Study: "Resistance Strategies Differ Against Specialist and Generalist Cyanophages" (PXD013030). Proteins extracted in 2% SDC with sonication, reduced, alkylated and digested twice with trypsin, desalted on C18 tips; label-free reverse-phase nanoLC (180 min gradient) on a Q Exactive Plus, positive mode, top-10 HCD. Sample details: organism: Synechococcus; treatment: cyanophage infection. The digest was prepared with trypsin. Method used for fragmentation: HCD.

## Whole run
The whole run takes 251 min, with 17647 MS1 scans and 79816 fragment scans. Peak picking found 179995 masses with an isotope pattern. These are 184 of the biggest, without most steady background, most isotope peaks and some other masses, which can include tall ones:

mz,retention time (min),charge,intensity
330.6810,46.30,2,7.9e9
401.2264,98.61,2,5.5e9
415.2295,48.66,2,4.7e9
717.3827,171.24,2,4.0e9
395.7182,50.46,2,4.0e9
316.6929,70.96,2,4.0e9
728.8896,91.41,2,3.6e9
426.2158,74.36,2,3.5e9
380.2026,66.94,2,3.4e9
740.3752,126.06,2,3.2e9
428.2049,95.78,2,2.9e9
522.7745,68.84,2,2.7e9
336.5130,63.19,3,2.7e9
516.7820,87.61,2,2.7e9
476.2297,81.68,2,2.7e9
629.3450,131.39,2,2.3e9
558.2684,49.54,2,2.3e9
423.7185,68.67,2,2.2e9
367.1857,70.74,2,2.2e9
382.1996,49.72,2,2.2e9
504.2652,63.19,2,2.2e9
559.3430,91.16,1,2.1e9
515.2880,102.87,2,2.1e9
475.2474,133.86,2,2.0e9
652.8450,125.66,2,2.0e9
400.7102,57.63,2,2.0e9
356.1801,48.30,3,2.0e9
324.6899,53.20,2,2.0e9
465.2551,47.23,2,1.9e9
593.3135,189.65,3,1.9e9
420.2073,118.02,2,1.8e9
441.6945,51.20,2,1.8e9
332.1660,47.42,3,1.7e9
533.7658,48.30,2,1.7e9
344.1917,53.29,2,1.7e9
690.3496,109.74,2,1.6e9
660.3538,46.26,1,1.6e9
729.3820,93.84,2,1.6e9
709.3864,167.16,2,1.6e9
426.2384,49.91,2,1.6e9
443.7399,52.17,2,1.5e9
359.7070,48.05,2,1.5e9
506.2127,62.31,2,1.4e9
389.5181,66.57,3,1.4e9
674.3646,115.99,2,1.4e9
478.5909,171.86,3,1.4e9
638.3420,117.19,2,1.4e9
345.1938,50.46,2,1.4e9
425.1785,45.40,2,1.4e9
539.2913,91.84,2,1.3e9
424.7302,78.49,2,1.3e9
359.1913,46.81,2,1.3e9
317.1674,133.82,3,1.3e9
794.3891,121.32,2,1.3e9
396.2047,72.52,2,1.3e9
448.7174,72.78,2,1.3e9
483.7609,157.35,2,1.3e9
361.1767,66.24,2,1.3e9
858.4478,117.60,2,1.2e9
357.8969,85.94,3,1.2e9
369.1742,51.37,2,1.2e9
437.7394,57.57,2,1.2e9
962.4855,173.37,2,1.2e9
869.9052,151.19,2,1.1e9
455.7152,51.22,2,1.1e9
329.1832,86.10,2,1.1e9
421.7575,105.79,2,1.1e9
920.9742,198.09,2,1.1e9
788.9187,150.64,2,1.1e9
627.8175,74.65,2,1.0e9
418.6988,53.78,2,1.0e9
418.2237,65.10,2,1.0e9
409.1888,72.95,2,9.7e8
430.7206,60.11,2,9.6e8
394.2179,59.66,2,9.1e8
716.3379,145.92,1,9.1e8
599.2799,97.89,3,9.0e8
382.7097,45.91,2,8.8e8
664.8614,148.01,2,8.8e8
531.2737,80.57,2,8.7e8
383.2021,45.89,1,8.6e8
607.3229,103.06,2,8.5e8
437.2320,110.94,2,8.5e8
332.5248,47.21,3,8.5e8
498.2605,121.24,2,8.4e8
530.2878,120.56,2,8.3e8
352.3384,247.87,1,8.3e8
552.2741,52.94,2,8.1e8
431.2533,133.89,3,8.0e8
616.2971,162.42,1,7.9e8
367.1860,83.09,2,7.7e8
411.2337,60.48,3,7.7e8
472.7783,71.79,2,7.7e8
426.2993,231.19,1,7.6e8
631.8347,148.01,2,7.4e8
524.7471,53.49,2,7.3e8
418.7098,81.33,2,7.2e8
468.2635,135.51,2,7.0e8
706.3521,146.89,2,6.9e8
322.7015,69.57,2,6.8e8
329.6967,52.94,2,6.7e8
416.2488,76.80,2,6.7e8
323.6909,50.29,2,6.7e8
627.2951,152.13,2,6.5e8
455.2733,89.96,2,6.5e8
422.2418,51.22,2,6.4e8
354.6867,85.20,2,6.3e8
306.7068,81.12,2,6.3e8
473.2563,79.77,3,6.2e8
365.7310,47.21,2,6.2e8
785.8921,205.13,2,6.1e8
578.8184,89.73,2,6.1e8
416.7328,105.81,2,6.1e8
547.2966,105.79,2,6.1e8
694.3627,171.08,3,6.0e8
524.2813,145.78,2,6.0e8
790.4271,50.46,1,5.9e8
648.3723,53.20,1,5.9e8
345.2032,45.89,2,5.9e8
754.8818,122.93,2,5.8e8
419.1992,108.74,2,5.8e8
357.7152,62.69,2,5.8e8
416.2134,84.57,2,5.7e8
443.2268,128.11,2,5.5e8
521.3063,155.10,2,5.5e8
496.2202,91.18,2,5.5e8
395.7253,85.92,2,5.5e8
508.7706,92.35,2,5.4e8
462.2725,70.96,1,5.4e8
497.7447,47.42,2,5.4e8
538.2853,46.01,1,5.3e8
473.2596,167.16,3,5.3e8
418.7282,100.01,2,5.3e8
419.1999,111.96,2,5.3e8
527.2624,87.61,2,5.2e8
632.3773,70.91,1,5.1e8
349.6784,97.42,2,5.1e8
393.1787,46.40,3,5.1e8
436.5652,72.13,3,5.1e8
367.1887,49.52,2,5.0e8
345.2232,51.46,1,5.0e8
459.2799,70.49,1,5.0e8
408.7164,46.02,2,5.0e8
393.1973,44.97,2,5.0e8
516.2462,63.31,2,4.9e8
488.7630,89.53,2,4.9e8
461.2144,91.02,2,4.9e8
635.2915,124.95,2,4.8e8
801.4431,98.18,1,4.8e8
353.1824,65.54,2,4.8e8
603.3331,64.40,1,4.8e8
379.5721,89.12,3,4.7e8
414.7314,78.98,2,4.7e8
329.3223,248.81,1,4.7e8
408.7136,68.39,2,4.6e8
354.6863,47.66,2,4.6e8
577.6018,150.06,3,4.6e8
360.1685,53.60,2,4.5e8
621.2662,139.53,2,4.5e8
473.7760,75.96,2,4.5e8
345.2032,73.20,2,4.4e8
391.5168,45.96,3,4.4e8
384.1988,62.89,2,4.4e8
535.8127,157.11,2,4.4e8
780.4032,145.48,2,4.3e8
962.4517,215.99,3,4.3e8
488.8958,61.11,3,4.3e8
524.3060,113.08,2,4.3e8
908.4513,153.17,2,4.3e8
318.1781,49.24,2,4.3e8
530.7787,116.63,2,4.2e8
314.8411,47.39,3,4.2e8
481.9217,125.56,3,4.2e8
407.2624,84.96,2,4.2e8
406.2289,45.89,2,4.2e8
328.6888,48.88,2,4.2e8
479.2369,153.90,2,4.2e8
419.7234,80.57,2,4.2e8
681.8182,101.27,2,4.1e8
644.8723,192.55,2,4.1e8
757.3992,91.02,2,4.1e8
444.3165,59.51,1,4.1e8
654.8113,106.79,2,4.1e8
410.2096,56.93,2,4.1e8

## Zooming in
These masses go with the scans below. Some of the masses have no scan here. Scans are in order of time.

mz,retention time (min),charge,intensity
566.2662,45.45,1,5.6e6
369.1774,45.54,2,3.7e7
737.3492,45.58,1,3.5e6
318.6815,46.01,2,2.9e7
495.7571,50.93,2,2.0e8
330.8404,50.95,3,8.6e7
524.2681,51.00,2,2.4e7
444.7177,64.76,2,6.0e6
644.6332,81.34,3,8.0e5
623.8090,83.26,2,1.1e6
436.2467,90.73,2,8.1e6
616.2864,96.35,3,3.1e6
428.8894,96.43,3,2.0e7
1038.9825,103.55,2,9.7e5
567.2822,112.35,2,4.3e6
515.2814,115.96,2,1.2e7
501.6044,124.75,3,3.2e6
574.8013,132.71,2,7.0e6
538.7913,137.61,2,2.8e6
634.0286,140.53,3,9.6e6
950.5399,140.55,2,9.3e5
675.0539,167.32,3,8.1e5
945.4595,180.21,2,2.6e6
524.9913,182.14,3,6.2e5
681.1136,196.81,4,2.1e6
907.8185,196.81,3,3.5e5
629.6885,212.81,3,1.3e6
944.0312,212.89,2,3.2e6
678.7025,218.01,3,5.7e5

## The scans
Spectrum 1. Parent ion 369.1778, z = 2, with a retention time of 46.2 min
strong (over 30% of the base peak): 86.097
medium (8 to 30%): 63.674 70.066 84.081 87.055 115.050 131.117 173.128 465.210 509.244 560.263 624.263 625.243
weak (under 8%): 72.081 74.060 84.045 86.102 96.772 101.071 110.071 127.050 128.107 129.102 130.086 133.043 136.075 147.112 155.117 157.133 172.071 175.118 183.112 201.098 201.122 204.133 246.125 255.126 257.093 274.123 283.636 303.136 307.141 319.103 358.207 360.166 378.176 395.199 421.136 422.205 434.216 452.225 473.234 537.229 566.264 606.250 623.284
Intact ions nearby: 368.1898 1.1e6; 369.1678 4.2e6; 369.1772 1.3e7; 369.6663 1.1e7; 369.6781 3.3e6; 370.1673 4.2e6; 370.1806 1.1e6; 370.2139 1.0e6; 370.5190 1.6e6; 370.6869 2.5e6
Fragment matches: 84.081 immonium K-NH3 | 86.097 immonium L/I | 129.102 y1-H2O | 130.086 y1-NH3 | 147.112 y1 | 173.128 a2 | 183.112 b2-H2O | 201.122 b2 | 204.133 y2 | 358.207 y4-CH4SO | 421.136 internal SDAM(+15.99) | 422.205 y4 | 473.234 y5-CH4SO | 537.229 y5 | 560.263 y6-CH4SO | 606.250 y6-H2O | 624.263 y6
Assignment: LSDAM(+15.99)GK [99%]

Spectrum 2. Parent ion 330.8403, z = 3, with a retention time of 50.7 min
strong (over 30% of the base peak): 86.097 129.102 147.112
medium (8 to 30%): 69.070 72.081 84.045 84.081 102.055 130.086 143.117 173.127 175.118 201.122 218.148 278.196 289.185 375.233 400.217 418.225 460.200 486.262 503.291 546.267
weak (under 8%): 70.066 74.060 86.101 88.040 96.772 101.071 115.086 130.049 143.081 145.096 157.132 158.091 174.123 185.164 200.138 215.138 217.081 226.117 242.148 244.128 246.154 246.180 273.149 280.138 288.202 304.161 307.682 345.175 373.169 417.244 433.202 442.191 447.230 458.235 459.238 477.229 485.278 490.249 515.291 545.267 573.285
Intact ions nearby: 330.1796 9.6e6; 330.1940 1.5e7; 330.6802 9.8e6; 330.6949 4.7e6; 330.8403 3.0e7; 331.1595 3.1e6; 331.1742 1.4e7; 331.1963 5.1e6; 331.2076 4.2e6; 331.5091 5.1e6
Fragment matches: 74.060 y1 2+ | 84.045 immonium E-H2O | 84.081 immonium K-NH3 | 86.097 immonium L/I | 88.040 a1 | 102.055 immonium E | 115.086 internal AA-CO | 129.102 y1-H2O | 130.086 y1-NH3 | 143.081 internal AA | 145.096 y3 2+ | 147.112 y1 | 200.138 y2-H2O | 201.122 y2-NH3 | 217.081 internal TD | 218.148 y2 | 226.117 b2-H2O | 244.128 b2 | 289.185 y3 | 345.175 b3 | 400.217 y4-H2O | 418.225 y4 | 442.191 b4-H2O | 460.200 b4 | 573.285 b5
Assignment: DKTDIEAAK [99%]

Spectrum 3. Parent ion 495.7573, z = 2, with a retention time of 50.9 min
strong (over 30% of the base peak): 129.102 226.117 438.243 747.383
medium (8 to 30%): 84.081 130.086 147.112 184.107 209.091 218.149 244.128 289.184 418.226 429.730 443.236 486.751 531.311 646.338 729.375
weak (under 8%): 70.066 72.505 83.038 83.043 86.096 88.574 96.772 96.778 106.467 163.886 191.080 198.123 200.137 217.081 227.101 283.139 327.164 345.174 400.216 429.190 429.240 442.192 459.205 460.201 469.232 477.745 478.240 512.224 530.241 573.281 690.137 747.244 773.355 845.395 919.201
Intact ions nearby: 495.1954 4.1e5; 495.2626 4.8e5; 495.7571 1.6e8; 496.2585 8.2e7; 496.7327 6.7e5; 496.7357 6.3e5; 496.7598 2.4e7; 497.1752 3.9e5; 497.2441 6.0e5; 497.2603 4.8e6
Same neutral mass as scan 2, in a different charge state and at about the same time. Recurring here: that scan's b2, b3, b4, b5, y1, y2, y3 and y4.
Fragment matches: 84.081 immonium K-NH3 | 86.096 immonium L/I | 129.102 y1-H2O | 130.086 y1-NH3 | 147.112 y1 | 200.137 y2-H2O | 217.081 internal TD | 218.149 y2 | 226.117 b2-H2O | 227.101 b2-NH3 | 244.128 b2 | 289.184 y3 | 327.164 b3-H2O | 345.174 b3 | 400.216 y4-H2O | 418.226 y4 | 429.240 y8-H2O 2+ | 429.730 y8-NH3 2+ | 438.243 y8 2+ | 442.192 b4-H2O | 459.205 internal TDIE | 460.201 b4 | 486.751 precursor-H2O 2+ | 531.311 y5 | 573.281 b5 | 646.338 y6 | 729.375 y7-H2O | 747.383 y7 | 773.355 b7
Assignment: DKTDIEAAK [99%]

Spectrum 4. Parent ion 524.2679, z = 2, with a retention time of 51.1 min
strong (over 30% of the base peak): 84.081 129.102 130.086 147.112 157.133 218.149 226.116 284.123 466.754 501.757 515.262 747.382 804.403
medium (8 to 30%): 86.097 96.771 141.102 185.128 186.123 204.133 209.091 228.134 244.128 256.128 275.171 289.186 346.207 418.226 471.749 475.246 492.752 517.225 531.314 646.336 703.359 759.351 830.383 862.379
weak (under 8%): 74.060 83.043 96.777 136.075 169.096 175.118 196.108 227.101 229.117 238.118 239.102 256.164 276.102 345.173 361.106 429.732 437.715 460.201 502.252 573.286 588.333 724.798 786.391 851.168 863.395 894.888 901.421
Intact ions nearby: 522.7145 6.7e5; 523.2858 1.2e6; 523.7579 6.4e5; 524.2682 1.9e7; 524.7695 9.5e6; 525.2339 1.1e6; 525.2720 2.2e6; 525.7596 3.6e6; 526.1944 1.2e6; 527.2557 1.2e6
Relative to scan 3, the neutral mass is about 57.02 Da heavier. Shared peaks include scan 3's b2, b3, b4, b5, y1, y2 and y3. Moved by the same mass: that scan's b7 to 830.383, y4 to 475.246, y5 to 588.333, y6 to 703.359, y7 to 804.403.
Fragment matches: 74.060 immonium T | 84.081 immonium K-NH3 | 86.097 immonium L/I | 129.102 y1-H2O | 130.086 y1-NH3 | 147.112 y1 | 218.149 y2 | 226.116 b2-H2O | 227.101 b2-NH3 | 229.117 internal DI | 244.128 b2 | 289.186 y3 | 345.173 b3 | 460.201 b4 | 466.754 y8 2+ | 475.246 y4 | 515.262 precursor-H2O 2+ | 573.286 b5 | 588.333 y5 | 703.359 y6 | 759.351 b6 | 786.391 y7-H2O | 804.403 y7 | 830.383 b7 | 901.421 b8
Assignment: DKTDIE(+57.02)AAK [65%]; or DKTD(+57.02)IEAAK [5%]; or other [30%]
Too few site-determining ions to place the modification firmly.

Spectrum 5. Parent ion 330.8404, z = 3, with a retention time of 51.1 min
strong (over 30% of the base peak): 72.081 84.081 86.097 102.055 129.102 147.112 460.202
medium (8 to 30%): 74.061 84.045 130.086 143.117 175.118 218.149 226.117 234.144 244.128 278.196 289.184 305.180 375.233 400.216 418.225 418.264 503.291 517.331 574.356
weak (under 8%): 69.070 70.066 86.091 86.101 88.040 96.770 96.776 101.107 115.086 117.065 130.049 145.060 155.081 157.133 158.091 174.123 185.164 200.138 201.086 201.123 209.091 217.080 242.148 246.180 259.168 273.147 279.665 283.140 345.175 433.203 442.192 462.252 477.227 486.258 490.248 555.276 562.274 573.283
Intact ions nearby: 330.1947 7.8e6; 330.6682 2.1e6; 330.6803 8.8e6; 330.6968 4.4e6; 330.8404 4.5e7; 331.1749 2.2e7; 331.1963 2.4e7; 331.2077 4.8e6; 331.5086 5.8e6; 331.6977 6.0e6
The same precursor as scan 2 and at about the same time. Shared peaks include scan 2's b3, b4, b5, y1, y1 2+, y2, y3 and y4.
Fragment matches: 74.061 y1 2+ | 84.045 immonium E-H2O | 84.081 immonium K-NH3 | 86.097 immonium L/I | 88.040 a1 | 101.107 immonium K | 102.055 immonium E | 129.102 y1-H2O | 130.086 y1-NH3 | 147.112 y1 | 200.138 y2-H2O | 201.086 internal EA | 201.123 y2-NH3 | 217.080 internal TD | 218.149 y2 | 226.117 b2-H2O | 244.128 b2 | 289.184 y3 | 345.175 b3 | 400.216 y4-H2O | 418.225 y4 | 442.192 b4-H2O | 460.202 b4 | 555.276 b5-H2O | 573.283 b5
Assignment: DKTDIEAAK [99%]
Likely also present: SGVLASK, 2+, precursor 331.20. Ions: 145.060 b2 | 234.144 y2 | 305.180 y3 | 418.264 y4 | 517.331 y5 | 574.356 y6

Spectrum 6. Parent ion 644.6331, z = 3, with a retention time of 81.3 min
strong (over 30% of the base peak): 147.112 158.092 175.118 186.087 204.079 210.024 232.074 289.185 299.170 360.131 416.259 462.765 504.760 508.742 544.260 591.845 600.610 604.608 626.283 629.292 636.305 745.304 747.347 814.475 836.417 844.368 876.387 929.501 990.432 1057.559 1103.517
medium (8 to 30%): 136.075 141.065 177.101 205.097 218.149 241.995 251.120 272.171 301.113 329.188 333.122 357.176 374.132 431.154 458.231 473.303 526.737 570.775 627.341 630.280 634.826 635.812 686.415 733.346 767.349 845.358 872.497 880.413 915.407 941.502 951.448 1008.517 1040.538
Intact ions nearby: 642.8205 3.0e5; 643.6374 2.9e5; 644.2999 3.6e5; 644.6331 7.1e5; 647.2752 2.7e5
Fragment matches: none made
Assignment: unknown

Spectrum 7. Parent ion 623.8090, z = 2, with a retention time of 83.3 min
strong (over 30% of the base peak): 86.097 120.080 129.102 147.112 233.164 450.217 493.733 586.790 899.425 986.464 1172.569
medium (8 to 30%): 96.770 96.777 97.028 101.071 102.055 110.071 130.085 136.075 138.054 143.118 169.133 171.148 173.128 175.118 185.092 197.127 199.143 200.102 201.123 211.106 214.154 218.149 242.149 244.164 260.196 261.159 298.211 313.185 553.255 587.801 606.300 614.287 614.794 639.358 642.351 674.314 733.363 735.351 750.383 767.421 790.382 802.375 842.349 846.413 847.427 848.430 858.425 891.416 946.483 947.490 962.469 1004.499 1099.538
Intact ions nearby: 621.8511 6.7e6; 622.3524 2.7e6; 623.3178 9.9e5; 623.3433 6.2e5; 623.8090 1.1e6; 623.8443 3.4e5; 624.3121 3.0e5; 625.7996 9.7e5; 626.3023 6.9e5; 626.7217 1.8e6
Fragment matches: 86.097 immonium L/I | 101.071 immonium Q | 120.080 immonium F | 175.118 y1 | 233.164 a2 | 261.159 b2 | 450.217 y8 2+ | 493.733 y9 2+ | 614.794 precursor-H2O 2+ | 674.314 y6 | 802.375 b7 | 899.425 y8 | 986.464 y9 | 1099.538 y10
Assignment: FISPQDNQAAR [99%]

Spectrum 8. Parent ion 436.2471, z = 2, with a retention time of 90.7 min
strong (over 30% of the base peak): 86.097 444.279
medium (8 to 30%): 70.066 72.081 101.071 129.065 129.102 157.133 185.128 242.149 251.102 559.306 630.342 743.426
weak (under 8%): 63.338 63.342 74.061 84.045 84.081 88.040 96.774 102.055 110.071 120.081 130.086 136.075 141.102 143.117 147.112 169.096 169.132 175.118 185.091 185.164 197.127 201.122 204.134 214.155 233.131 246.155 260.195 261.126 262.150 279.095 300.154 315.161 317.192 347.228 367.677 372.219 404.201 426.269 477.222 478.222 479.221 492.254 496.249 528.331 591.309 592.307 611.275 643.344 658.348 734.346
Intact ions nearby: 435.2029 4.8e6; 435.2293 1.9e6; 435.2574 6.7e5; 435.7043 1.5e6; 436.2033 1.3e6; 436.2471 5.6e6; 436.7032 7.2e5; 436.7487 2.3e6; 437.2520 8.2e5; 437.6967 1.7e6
Fragment matches: 70.066 immonium P | 84.081 immonium K-NH3 | 86.097 immonium L/I | 88.040 immonium D | 101.071 a2 | 129.065 b2 | 129.102 y1-H2O | 130.086 y1-NH3 | 147.112 y1 | 157.133 internal AL-CO | 185.091 internal PS | 185.128 internal AL | 201.122 internal SL | 214.155 a3 | 242.149 b3 | 260.195 y2 | 300.154 internal LAD | 347.228 y3 | 372.219 y7 2+ | 426.269 y4-H2O | 444.279 y4 | 559.306 y5 | 630.342 y6 | 743.426 y7
Assignment: GALADPSLK [99%]

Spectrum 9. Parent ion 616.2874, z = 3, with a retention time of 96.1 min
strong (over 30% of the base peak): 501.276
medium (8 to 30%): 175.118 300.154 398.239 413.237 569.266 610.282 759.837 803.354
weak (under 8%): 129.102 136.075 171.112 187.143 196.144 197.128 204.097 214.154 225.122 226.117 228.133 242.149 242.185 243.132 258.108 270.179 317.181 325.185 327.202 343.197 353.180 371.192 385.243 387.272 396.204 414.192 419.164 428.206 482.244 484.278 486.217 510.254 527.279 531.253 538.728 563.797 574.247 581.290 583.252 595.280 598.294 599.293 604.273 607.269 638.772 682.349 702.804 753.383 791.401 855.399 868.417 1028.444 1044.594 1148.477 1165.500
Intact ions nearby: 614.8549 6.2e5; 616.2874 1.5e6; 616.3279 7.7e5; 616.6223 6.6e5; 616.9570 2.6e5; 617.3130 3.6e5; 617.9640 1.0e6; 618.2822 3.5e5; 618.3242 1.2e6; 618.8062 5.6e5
Fragment matches: 136.075 immonium Y | 175.118 y1 | 214.154 a2 | 225.122 b2-NH3 | 242.149 b2 | 300.154 internal DAI | 538.728 b9-H2O 2+ | 569.266 y5 | 574.247 b10-H2O 2+ | 583.252 b10 2+ | 610.282 precursor-H2O 3+ | 638.772 y11-NH3 2+ | 682.349 b6 | 702.804 y12-NH3 2+ | 753.383 y7 | 759.837 y13 2+ | 803.354 y14 2+ | 868.417 y8 | 1028.444 y9 | 1148.477 b10-NH3 | 1165.500 b10
Assignment: QLSPQQHC(+57.02)DAISGSYR [99%]

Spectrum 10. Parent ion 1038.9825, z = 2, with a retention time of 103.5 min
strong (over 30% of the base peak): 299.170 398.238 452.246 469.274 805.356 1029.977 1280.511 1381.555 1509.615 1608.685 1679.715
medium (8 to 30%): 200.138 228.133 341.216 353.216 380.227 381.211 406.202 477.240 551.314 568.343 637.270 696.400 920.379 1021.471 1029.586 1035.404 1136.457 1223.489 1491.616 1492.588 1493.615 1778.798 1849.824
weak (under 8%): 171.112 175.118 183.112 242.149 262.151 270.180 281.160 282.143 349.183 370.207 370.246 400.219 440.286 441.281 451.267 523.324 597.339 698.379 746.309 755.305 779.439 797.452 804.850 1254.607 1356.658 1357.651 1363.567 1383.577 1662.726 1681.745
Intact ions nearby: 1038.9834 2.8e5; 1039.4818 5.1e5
Fragment matches: 171.112 internal VA | 175.118 y1 | 200.138 a2 | 228.133 b2 | 242.149 internal AVA | 262.151 y2 | 270.180 internal VAV | 281.160 b3-H2O | 282.143 b3-NH3 | 299.170 b3 | 341.216 internal VAVA | 349.183 y3 | 370.246 a4 | 380.227 b4-H2O | 381.211 b4-NH3 | 398.238 b4 | 400.219 internal AVQT | 406.202 y4 | 441.281 a5 | 451.267 b5-H2O | 452.246 b5-NH3 | 469.274 b5 | 477.240 y5 | 551.314 b6-NH3 | 568.343 b6 | 637.270 y6 | 696.400 b7 | 746.309 y15-H2O 2+ | 755.305 y15 2+ | 779.439 b8-H2O | 797.452 b8 | 804.850 y16 2+ | 805.356 y8 | 920.379 y9 | 1029.977 precursor-H2O 2+ | 1035.404 y10 | 1136.457 y11 | 1223.489 y12 | 1280.511 y13 | 1381.555 y14 | 1491.616 y15-H2O | 1492.588 y15-NH3 | 1509.615 y15 | 1608.685 y16 | 1679.715 y17 | 1778.798 y18 | 1849.824 y19
Assignment: QVAVAVQTGSTDDPAC(+57.02)AGSSR [99%]

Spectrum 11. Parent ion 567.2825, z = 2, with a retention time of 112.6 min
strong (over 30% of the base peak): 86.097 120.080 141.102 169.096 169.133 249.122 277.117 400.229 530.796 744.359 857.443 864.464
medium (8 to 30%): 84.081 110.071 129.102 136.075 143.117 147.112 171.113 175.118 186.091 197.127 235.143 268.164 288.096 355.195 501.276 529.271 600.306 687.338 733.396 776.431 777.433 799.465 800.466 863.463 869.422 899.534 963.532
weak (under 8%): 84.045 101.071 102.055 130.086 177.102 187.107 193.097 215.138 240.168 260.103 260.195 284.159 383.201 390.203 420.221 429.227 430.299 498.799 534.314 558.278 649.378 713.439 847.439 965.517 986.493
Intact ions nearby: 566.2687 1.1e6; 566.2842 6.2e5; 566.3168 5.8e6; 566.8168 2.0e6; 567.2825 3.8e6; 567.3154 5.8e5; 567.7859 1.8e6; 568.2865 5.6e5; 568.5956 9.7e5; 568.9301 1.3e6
Fragment matches: 84.045 immonium E-H2O | 86.097 immonium L/I | 101.071 immonium Q | 102.055 immonium E | 120.080 immonium F | 143.117 internal LG-CO | 171.113 internal LG | 175.118 y1 | 249.122 a2 | 277.117 b2 | 383.201 y3-NH3 | 390.203 b3 | 400.229 y3 | 420.221 y8-H2O 2+ | 429.227 y8 2+ | 529.271 y4 | 558.278 precursor-H2O 2+ | 600.306 y5 | 687.338 y6 | 744.359 y7 | 857.443 y8 | 986.493 y9
Assignment: FELGSAEPQR [99%]
Likely also present: APVSGAAM(+15.99)GLIK, 2+, precursor 565.81. Ions: 147.112 y1 | 169.096 b2 | 260.195 y2 | 268.164 b3 | 355.195 b4 | 430.299 y4 | 776.431 y8 | 863.463 y9

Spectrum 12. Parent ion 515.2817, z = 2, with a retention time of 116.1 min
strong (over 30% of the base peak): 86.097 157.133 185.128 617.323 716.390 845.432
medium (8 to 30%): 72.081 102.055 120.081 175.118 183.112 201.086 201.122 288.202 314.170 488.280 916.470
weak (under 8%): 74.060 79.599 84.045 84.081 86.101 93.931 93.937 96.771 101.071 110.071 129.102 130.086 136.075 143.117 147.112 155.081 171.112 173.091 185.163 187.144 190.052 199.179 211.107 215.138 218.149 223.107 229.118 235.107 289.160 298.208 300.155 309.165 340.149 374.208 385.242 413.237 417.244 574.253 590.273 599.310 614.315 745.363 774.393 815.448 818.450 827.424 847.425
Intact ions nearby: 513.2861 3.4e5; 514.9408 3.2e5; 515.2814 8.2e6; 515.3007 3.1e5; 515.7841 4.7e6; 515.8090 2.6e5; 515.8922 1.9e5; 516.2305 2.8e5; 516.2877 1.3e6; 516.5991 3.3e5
Fragment matches: 72.081 immonium V | 84.045 immonium E-H2O | 86.097 immonium L/I | 102.055 immonium E | 157.133 a2 | 173.091 internal AE-CO | 175.118 y1 | 185.128 b2 | 201.086 internal AE | 201.122 internal EV-CO | 211.107 internal EV-H2O | 229.118 internal EV | 288.202 y2 | 300.155 internal AEV | 309.165 y5 2+ | 314.170 b3 | 385.242 a4 | 413.237 b4 | 417.244 y3 | 488.280 y4 | 599.310 y5-H2O | 617.323 y5 | 716.390 y6 | 827.424 y7-H2O | 845.432 y7 | 916.470 y8
Assignment: LAEVEAELR [99%]

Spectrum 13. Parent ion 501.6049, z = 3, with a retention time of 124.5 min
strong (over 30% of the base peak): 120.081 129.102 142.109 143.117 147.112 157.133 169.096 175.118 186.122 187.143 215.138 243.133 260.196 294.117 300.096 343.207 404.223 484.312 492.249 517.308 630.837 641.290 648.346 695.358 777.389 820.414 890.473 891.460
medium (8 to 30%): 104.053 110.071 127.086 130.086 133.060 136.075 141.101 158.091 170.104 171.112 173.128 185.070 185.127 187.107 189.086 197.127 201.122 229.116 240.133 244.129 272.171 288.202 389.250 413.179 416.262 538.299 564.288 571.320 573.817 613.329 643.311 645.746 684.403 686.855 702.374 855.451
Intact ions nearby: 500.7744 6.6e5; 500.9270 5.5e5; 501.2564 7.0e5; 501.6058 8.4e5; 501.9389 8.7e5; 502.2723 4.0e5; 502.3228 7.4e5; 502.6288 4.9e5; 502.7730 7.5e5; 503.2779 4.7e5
Fragment matches: 104.053 immonium M | 158.091 y1-NH3 | 175.118 y1 | 215.138 a2 | 243.133 b2 | 404.223 y4 | 517.308 y5 | 538.299 y9 2+ | 573.817 y10 2+ | 613.329 b5 | 630.837 y11 2+ | 648.346 y6 | 695.358 y12 2+ | 777.389 y7 | 855.451 b7 | 890.473 y8
Assignment: LENAK(+57.02)LEMLGTAR [90%]

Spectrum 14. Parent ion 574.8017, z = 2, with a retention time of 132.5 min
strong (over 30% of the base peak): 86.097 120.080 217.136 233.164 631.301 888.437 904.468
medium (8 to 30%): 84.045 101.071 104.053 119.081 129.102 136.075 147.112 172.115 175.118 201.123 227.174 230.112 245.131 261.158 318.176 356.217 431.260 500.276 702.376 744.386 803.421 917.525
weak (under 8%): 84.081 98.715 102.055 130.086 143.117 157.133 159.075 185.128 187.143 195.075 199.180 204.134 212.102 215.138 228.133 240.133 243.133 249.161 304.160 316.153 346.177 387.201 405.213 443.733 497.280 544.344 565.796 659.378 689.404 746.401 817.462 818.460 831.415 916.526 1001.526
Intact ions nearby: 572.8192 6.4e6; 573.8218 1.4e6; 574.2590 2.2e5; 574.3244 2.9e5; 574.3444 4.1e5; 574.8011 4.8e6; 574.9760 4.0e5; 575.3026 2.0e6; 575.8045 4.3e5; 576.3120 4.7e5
Fragment matches: 84.045 immonium E-H2O | 86.097 immonium L/I | 102.055 immonium E | 120.080 immonium F | 175.118 y1 | 201.123 internal SL | 233.164 a2 | 261.158 b2 | 304.160 y2 | 316.153 y5 2+ | 318.176 b3 | 387.201 b4-H2O | 405.213 b4 | 565.796 precursor-H2O 2+ | 631.301 y5 | 744.386 y6 | 831.415 y7 | 888.437 y8 | 1001.526 y9
Assignment: FLGSLPTEER [99%]

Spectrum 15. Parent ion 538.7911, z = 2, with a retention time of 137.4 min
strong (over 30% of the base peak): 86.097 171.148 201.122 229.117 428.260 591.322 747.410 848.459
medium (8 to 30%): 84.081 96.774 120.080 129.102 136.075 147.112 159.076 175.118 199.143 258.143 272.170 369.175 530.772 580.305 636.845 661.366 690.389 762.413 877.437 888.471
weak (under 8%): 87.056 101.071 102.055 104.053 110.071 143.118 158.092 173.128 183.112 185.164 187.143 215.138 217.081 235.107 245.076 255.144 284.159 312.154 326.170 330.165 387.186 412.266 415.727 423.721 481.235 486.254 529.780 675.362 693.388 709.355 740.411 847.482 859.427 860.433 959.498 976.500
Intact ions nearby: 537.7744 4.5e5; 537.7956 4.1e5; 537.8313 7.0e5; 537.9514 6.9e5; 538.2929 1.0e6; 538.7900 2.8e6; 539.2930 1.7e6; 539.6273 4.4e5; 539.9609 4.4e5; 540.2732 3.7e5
Fragment matches: 86.097 immonium L/I | 136.075 immonium Y | 158.092 y1-NH3 | 159.076 internal TG | 175.118 y1 | 187.143 internal LT-CO | 201.122 a2 | 215.138 internal LT | 229.117 b2 | 255.144 y2-NH3 | 258.143 internal TGV | 272.170 y2 | 312.154 b3-H2O | 330.165 b3 | 369.175 b4-H2O | 387.186 b4 | 415.727 y8-H2O 2+ | 428.260 y4 | 486.254 b5 | 529.780 precursor-H2O 2+ | 591.322 y5 | 690.389 y6 | 747.410 y7 | 848.459 y8
Assignment: DLTGVYGVPR [99%]
Likely also present: VVDTPEFIR, 2+, precursor 538.29. Ions: 199.143 b2 | 661.366 y5 | 762.413 y6 | 877.437 y7 | 976.500 y8

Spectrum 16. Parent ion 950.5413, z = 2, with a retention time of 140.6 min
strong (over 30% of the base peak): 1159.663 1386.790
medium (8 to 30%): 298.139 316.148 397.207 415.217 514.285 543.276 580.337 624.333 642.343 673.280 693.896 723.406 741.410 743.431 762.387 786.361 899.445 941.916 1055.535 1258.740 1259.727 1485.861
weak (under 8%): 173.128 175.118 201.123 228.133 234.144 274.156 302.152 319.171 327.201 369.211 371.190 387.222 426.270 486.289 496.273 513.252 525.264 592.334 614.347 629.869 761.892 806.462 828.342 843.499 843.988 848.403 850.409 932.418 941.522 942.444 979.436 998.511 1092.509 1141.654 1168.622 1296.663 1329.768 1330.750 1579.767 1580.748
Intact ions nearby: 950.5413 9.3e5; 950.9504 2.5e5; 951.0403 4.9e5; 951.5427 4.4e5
Fragment matches: 173.128 internal TV-CO | 201.123 internal TV | 228.133 internal VGA | 234.144 y2 | 298.139 b3-H2O | 316.148 b3 | 327.201 internal VVGA | 387.222 a4 | 397.207 b4-H2O | 415.217 b4 | 486.289 a5 | 496.273 b5-H2O | 514.285 b5 | 580.337 y11 2+ | 592.334 y6 | 614.347 a7 | 624.333 b7-H2O | 629.869 y12 2+ | 642.343 b7 | 693.896 y14 2+ | 723.406 b8-H2O | 741.410 b8 | 743.431 y15 2+ | 806.462 y8 | 843.499 y17 2+ | 941.522 precursor-H2O 2+ | 1141.654 y11-H2O | 1159.663 y11 | 1258.740 y12 | 1329.768 y13 | 1386.790 y14 | 1485.861 y15
Assignment: VDTVVGAVPK(+57.02)ATLSGTISK [70%]; or other [30%]

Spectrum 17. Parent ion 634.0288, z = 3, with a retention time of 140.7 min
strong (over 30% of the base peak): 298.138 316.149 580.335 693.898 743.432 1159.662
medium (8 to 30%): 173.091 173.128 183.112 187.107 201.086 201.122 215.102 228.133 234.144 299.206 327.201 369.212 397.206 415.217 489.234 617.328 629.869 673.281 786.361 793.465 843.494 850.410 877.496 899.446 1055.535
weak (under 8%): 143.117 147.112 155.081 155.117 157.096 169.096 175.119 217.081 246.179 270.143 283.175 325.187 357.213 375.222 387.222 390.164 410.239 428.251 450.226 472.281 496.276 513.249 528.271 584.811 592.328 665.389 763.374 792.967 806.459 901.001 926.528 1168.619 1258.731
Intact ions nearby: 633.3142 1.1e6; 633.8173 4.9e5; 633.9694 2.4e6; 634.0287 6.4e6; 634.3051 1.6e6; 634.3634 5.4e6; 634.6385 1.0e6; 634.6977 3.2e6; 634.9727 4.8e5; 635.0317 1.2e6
Fragment matches: 147.112 y1 | 155.081 internal AT-H2O | 157.096 internal VG | 173.091 internal AT | 173.128 internal TV-CO | 183.112 internal TV-H2O | 187.107 a2 | 201.122 internal TV | 215.102 b2 | 217.081 internal DT | 228.133 internal VGA | 234.144 y2 | 283.175 internal PK(+57.02) | 298.138 b3-H2O | 316.149 b3 | 325.187 internal GAVP | 327.201 internal VVGA | 357.213 internal TVVG | 387.222 a4 | 397.206 b4-H2O | 415.217 b4 | 496.276 b5-H2O | 580.335 y11 2+ | 592.328 y6 | 629.869 y12 2+ | 665.389 y13 2+ | 693.898 y14 2+ | 743.432 y15 2+ | 792.967 y16 2+ | 793.465 y16 2+ iso1 | 806.459 y8 | 843.494 y17 2+ | 877.496 y9 | 901.001 y18 2+ | 1159.662 y11 | 1258.731 y12
Assignment: VDTVVGAVPK(+57.02)ATLSGTISK [75%]; or other [25%]

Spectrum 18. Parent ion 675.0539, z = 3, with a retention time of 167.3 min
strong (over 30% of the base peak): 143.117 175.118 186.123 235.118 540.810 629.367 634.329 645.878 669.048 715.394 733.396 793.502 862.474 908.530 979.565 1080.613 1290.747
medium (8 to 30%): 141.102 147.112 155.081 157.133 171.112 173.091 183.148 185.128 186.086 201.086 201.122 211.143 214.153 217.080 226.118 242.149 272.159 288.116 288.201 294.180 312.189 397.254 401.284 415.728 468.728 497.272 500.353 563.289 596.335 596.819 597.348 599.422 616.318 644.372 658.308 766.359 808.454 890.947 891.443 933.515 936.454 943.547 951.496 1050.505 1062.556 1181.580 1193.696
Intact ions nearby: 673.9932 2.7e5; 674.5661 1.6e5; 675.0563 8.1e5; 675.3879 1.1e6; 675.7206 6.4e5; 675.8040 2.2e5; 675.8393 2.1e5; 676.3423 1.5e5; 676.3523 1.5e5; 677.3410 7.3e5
Fragment matches: 143.117 internal AV-CO | 155.081 internal PG | 157.133 internal LA-CO | 171.112 internal AV | 173.091 internal TA | 175.118 y1 | 183.148 internal PI-CO | 185.128 internal LA | 201.122 internal SL | 211.143 internal PI | 226.118 internal PGA | 235.118 b2 | 272.159 internal ASL | 288.116 internal TAD | 288.201 y2 | 294.180 internal PIT-H2O | 312.189 internal PIT | 397.254 y7 2+ | 401.284 y3 | 415.728 b9 2+ | 497.272 internal PGASLA | 500.353 y4 | 540.810 y10 2+ | 563.289 b6 | 597.348 y11 2+ | 599.422 y5 | 616.318 b7-H2O | 629.367 y19 3+ | 634.329 b7 | 645.878 y12 2+ | 669.048 precursor-H2O 3+ | 733.396 b8 | 793.502 y7 | 908.530 y8 | 979.565 y9 | 1080.613 y10 | 1193.696 y11 | 1290.747 y12
Assignment: HPGASLAVPITADGHVVLLR [99%]

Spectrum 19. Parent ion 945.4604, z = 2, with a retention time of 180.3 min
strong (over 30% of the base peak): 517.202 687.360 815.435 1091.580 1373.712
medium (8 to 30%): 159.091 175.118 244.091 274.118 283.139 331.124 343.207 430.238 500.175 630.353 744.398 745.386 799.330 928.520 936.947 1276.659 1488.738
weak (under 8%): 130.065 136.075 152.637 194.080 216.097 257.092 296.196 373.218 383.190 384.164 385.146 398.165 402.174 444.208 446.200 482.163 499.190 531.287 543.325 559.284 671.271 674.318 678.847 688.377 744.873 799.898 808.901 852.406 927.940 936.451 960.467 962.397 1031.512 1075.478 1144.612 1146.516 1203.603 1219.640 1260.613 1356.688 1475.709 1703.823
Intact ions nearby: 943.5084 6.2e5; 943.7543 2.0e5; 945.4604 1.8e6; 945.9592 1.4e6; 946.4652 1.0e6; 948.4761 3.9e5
Fragment matches: 136.075 immonium Y | 159.091 immonium W | 175.118 y1 | 216.097 internal SQ | 244.091 internal QD | 274.118 b2 | 283.139 internal PGQ | 331.124 internal SQD | 343.207 y3 | 384.164 b3-H2O | 385.146 b3-NH3 | 398.165 internal QDPG | 402.174 b3 | 430.238 y4 | 446.200 internal PGQY | 499.190 b4-H2O | 500.175 b4-NH3 | 517.202 b4 | 543.325 y5 | 559.284 internal PGQYI | 630.353 y6 | 671.271 b6 | 678.847 y13-NH3 2+ | 687.360 y13 2+ | 744.398 y7 | 744.873 y14 2+ | 799.330 b7 | 799.898 y15-H2O 2+ | 808.901 y15 2+ | 815.435 y8 | 928.520 y9 | 936.451 precursor-H2O 2+ | 936.947 precursor-NH3 2+ | 962.397 b8 | 1075.478 b9 | 1091.580 y10 | 1146.516 b10 | 1219.640 y11 | 1276.659 y12 | 1356.688 y13-NH3 | 1373.712 y13 | 1488.738 y14 | 1703.823 y16
Assignment: WSQDPGQYIANSLSPAR [99%]
Likely also present: LTVVNTGSDMELLAAPTR, 2+, precursor 944.49. Ions: 373.218 y3 | 1203.603 y11 | 1260.613 b12 | 1475.709 y14

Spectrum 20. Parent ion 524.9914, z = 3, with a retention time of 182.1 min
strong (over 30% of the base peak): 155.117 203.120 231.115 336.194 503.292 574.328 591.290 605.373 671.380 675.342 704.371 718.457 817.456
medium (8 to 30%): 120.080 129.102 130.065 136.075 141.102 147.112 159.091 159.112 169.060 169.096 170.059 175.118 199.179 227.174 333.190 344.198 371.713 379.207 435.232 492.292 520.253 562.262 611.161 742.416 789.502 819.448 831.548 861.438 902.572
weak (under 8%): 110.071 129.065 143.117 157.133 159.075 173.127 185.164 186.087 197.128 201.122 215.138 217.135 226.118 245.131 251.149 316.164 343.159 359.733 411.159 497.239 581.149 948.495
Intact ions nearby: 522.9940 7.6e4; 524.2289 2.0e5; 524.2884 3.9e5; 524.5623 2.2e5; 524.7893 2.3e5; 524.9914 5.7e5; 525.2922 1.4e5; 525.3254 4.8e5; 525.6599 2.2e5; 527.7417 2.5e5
Fragment matches: 110.071 immonium H | 175.118 y1 | 226.118 internal PAG | 251.149 b2 | 316.164 y3-NH3 | 333.190 y3 | 336.194 y7 2+ | 359.733 b6 2+ | 371.713 y8 2+ | 379.207 b3 | 492.292 b4 | 503.292 y5 | 574.328 y6 | 605.373 b5 | 671.380 y7 | 718.457 b6 | 742.416 y8 | 831.548 b7 | 902.572 b8
Assignment: IHQLLLLAPAGLTGR [99%]

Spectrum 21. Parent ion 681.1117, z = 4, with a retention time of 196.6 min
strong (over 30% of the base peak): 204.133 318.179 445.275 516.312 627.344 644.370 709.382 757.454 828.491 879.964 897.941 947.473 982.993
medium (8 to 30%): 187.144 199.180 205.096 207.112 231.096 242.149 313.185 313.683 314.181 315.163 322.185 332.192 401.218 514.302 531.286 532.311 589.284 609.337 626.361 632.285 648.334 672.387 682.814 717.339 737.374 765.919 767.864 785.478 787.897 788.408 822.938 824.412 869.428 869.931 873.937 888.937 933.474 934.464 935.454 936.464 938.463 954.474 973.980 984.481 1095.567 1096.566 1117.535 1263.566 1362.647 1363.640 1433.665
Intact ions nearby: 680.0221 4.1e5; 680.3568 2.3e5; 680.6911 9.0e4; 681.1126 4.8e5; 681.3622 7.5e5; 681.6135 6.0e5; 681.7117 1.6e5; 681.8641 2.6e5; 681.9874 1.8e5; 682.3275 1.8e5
Fragment matches: 204.133 y2 | 205.096 b2 | 231.096 internal ET | 242.149 internal LQ | 313.185 internal ALQ | 314.181 y3-H2O | 315.163 y3-NH3 | 318.179 b3 | 332.192 y3 | 445.275 y4 | 514.302 b5-H2O | 516.312 y5 | 532.311 b5 | 627.344 y6-NH3 | 644.370 y6 | 737.374 b13 2+ | 757.454 y7 | 787.897 b14 2+ | 828.491 y8 | 869.428 b15 2+ | 869.931 b15 2+ iso1 | 888.937 b16-H2O 2+ | 897.941 b16 2+ | 938.463 b17-H2O 2+ | 947.473 b17 2+ | 973.980 b18-H2O 2+ | 982.993 b18 2+ | 1095.567 y20 2+
Assignment: FGLLTPIEQHHAETYGVALQALQGK [99%]

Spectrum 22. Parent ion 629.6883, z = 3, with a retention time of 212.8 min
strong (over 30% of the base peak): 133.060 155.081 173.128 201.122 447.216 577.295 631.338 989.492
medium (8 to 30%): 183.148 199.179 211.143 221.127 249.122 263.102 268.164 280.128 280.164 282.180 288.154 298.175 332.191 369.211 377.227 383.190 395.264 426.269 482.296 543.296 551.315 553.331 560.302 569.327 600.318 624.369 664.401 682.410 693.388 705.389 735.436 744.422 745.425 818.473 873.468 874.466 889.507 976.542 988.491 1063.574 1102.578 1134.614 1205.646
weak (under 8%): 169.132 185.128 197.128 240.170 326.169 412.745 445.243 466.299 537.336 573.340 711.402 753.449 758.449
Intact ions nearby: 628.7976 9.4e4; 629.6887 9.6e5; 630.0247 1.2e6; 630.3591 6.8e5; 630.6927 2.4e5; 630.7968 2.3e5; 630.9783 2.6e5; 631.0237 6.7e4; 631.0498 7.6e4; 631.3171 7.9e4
Fragment matches: 133.060 y1 | 169.132 internal PV-CO | 173.128 a2 | 183.148 internal PL-CO | 185.128 internal LA | 197.128 internal PV | 201.122 b2 | 211.143 internal PL | 221.127 internal TF-CO | 249.122 internal TF | 263.102 y2-NH3 | 280.128 y2 | 280.164 internal SPL-H2O | 282.180 internal PLA | 288.154 b3 | 298.175 internal SPL | 369.211 internal SPLA | 395.264 internal PLAL | 426.269 internal KPVT | 445.243 internal PVTF | 466.299 internal PLALA | 537.336 internal PLALAA | 551.315 b6-H2O | 569.327 b6 | 577.295 y5 | 664.401 b7-H2O | 682.410 b7 | 705.389 y6 | 735.436 b8-H2O | 745.425 b16-NH3 2+ | 753.449 b8 | 818.473 y7 | 889.507 y8 | 976.542 y9 | 1063.574 y10 | 1134.614 y11 | 1205.646 y12
Assignment: TVSPLALAASSAIKPVTFN [99%]

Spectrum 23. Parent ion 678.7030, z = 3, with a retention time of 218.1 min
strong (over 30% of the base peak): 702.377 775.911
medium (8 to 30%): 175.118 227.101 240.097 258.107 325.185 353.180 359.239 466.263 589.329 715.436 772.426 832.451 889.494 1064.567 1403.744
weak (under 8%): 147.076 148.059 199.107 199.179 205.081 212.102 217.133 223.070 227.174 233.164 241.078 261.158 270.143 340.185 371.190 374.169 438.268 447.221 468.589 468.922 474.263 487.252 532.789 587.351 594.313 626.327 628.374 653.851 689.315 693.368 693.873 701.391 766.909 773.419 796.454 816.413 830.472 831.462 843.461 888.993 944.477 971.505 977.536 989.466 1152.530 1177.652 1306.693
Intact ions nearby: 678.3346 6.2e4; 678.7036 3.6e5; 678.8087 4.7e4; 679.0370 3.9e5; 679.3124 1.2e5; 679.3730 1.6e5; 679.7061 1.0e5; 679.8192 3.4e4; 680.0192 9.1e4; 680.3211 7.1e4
Fragment matches: 175.118 y1 | 199.107 internal PE-CO | 199.179 internal II-CO | 227.101 internal PE | 227.174 internal II | 233.164 internal IF-CO | 240.097 b2-H2O | 241.078 b2-NH3 | 258.107 b2 | 261.158 internal IF | 340.185 internal PEI | 353.180 b3-H2O | 359.239 y3 | 371.190 b3 | 374.169 internal FPE | 466.263 b4-H2O | 474.263 y4 | 487.252 internal IFPE | 532.789 y9 2+ | 587.351 y5 | 589.329 y10 2+ | 653.851 y11 2+ | 689.315 internal PEISFD | 693.368 y12-H2O 2+ | 693.873 y12-H2O 2+ iso1 | 702.377 y12 2+ | 715.436 y6 | 766.909 y13-H2O 2+ | 775.911 y13 2+ | 830.472 y7 | 832.451 y14 2+ | 888.993 y15 2+ | 889.494 y15 2+ iso1 | 977.536 y8 | 1064.567 y9 | 1177.652 y10 | 1306.693 y11 | 1403.744 y12
Assignment: EQIIFPEISFDKIDAIR [99%]

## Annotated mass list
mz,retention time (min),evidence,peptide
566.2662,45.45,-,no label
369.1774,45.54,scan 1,LSDAM(+15.99)GK
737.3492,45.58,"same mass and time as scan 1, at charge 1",LSDAM(+15.99)GK
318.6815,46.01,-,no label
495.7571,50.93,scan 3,DKTDIEAAK
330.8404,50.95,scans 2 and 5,DKTDIEAAK
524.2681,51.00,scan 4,DKTDIE(+57.02)AAK (uncertain)
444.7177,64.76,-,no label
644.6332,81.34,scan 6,no label
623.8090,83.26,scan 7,FISPQDNQAAR
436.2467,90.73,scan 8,GALADPSLK
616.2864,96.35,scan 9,QLSPQQHC(+57.02)DAISGSYR
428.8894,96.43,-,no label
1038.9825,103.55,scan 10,QVAVAVQTGSTDDPAC(+57.02)AGSSR
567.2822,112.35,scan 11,FELGSAEPQR
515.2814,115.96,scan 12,LAEVEAELR
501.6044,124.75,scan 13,LENAK(+57.02)LEMLGTAR
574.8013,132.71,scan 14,FLGSLPTEER
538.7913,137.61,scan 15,DLTGVYGVPR
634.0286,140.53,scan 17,VDTVVGAVPK(+57.02)ATLSGTISK (uncertain)
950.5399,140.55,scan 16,VDTVVGAVPK(+57.02)ATLSGTISK (uncertain)
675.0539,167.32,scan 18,HPGASLAVPITADGHVVLLR
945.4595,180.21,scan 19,WSQDPGQYIANSLSPAR
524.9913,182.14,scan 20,IHQLLLLAPAGLTGR
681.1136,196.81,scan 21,FGLLTPIEQHHAETYGVALQALQGK
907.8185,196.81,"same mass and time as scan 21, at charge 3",FGLLTPIEQHHAETYGVALQALQGK
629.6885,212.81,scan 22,TVSPLALAASSAIKPVTFN
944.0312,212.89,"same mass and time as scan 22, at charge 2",TVSPLALAASSAIKPVTFN
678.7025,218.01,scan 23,EQIIFPEISFDKIDAIR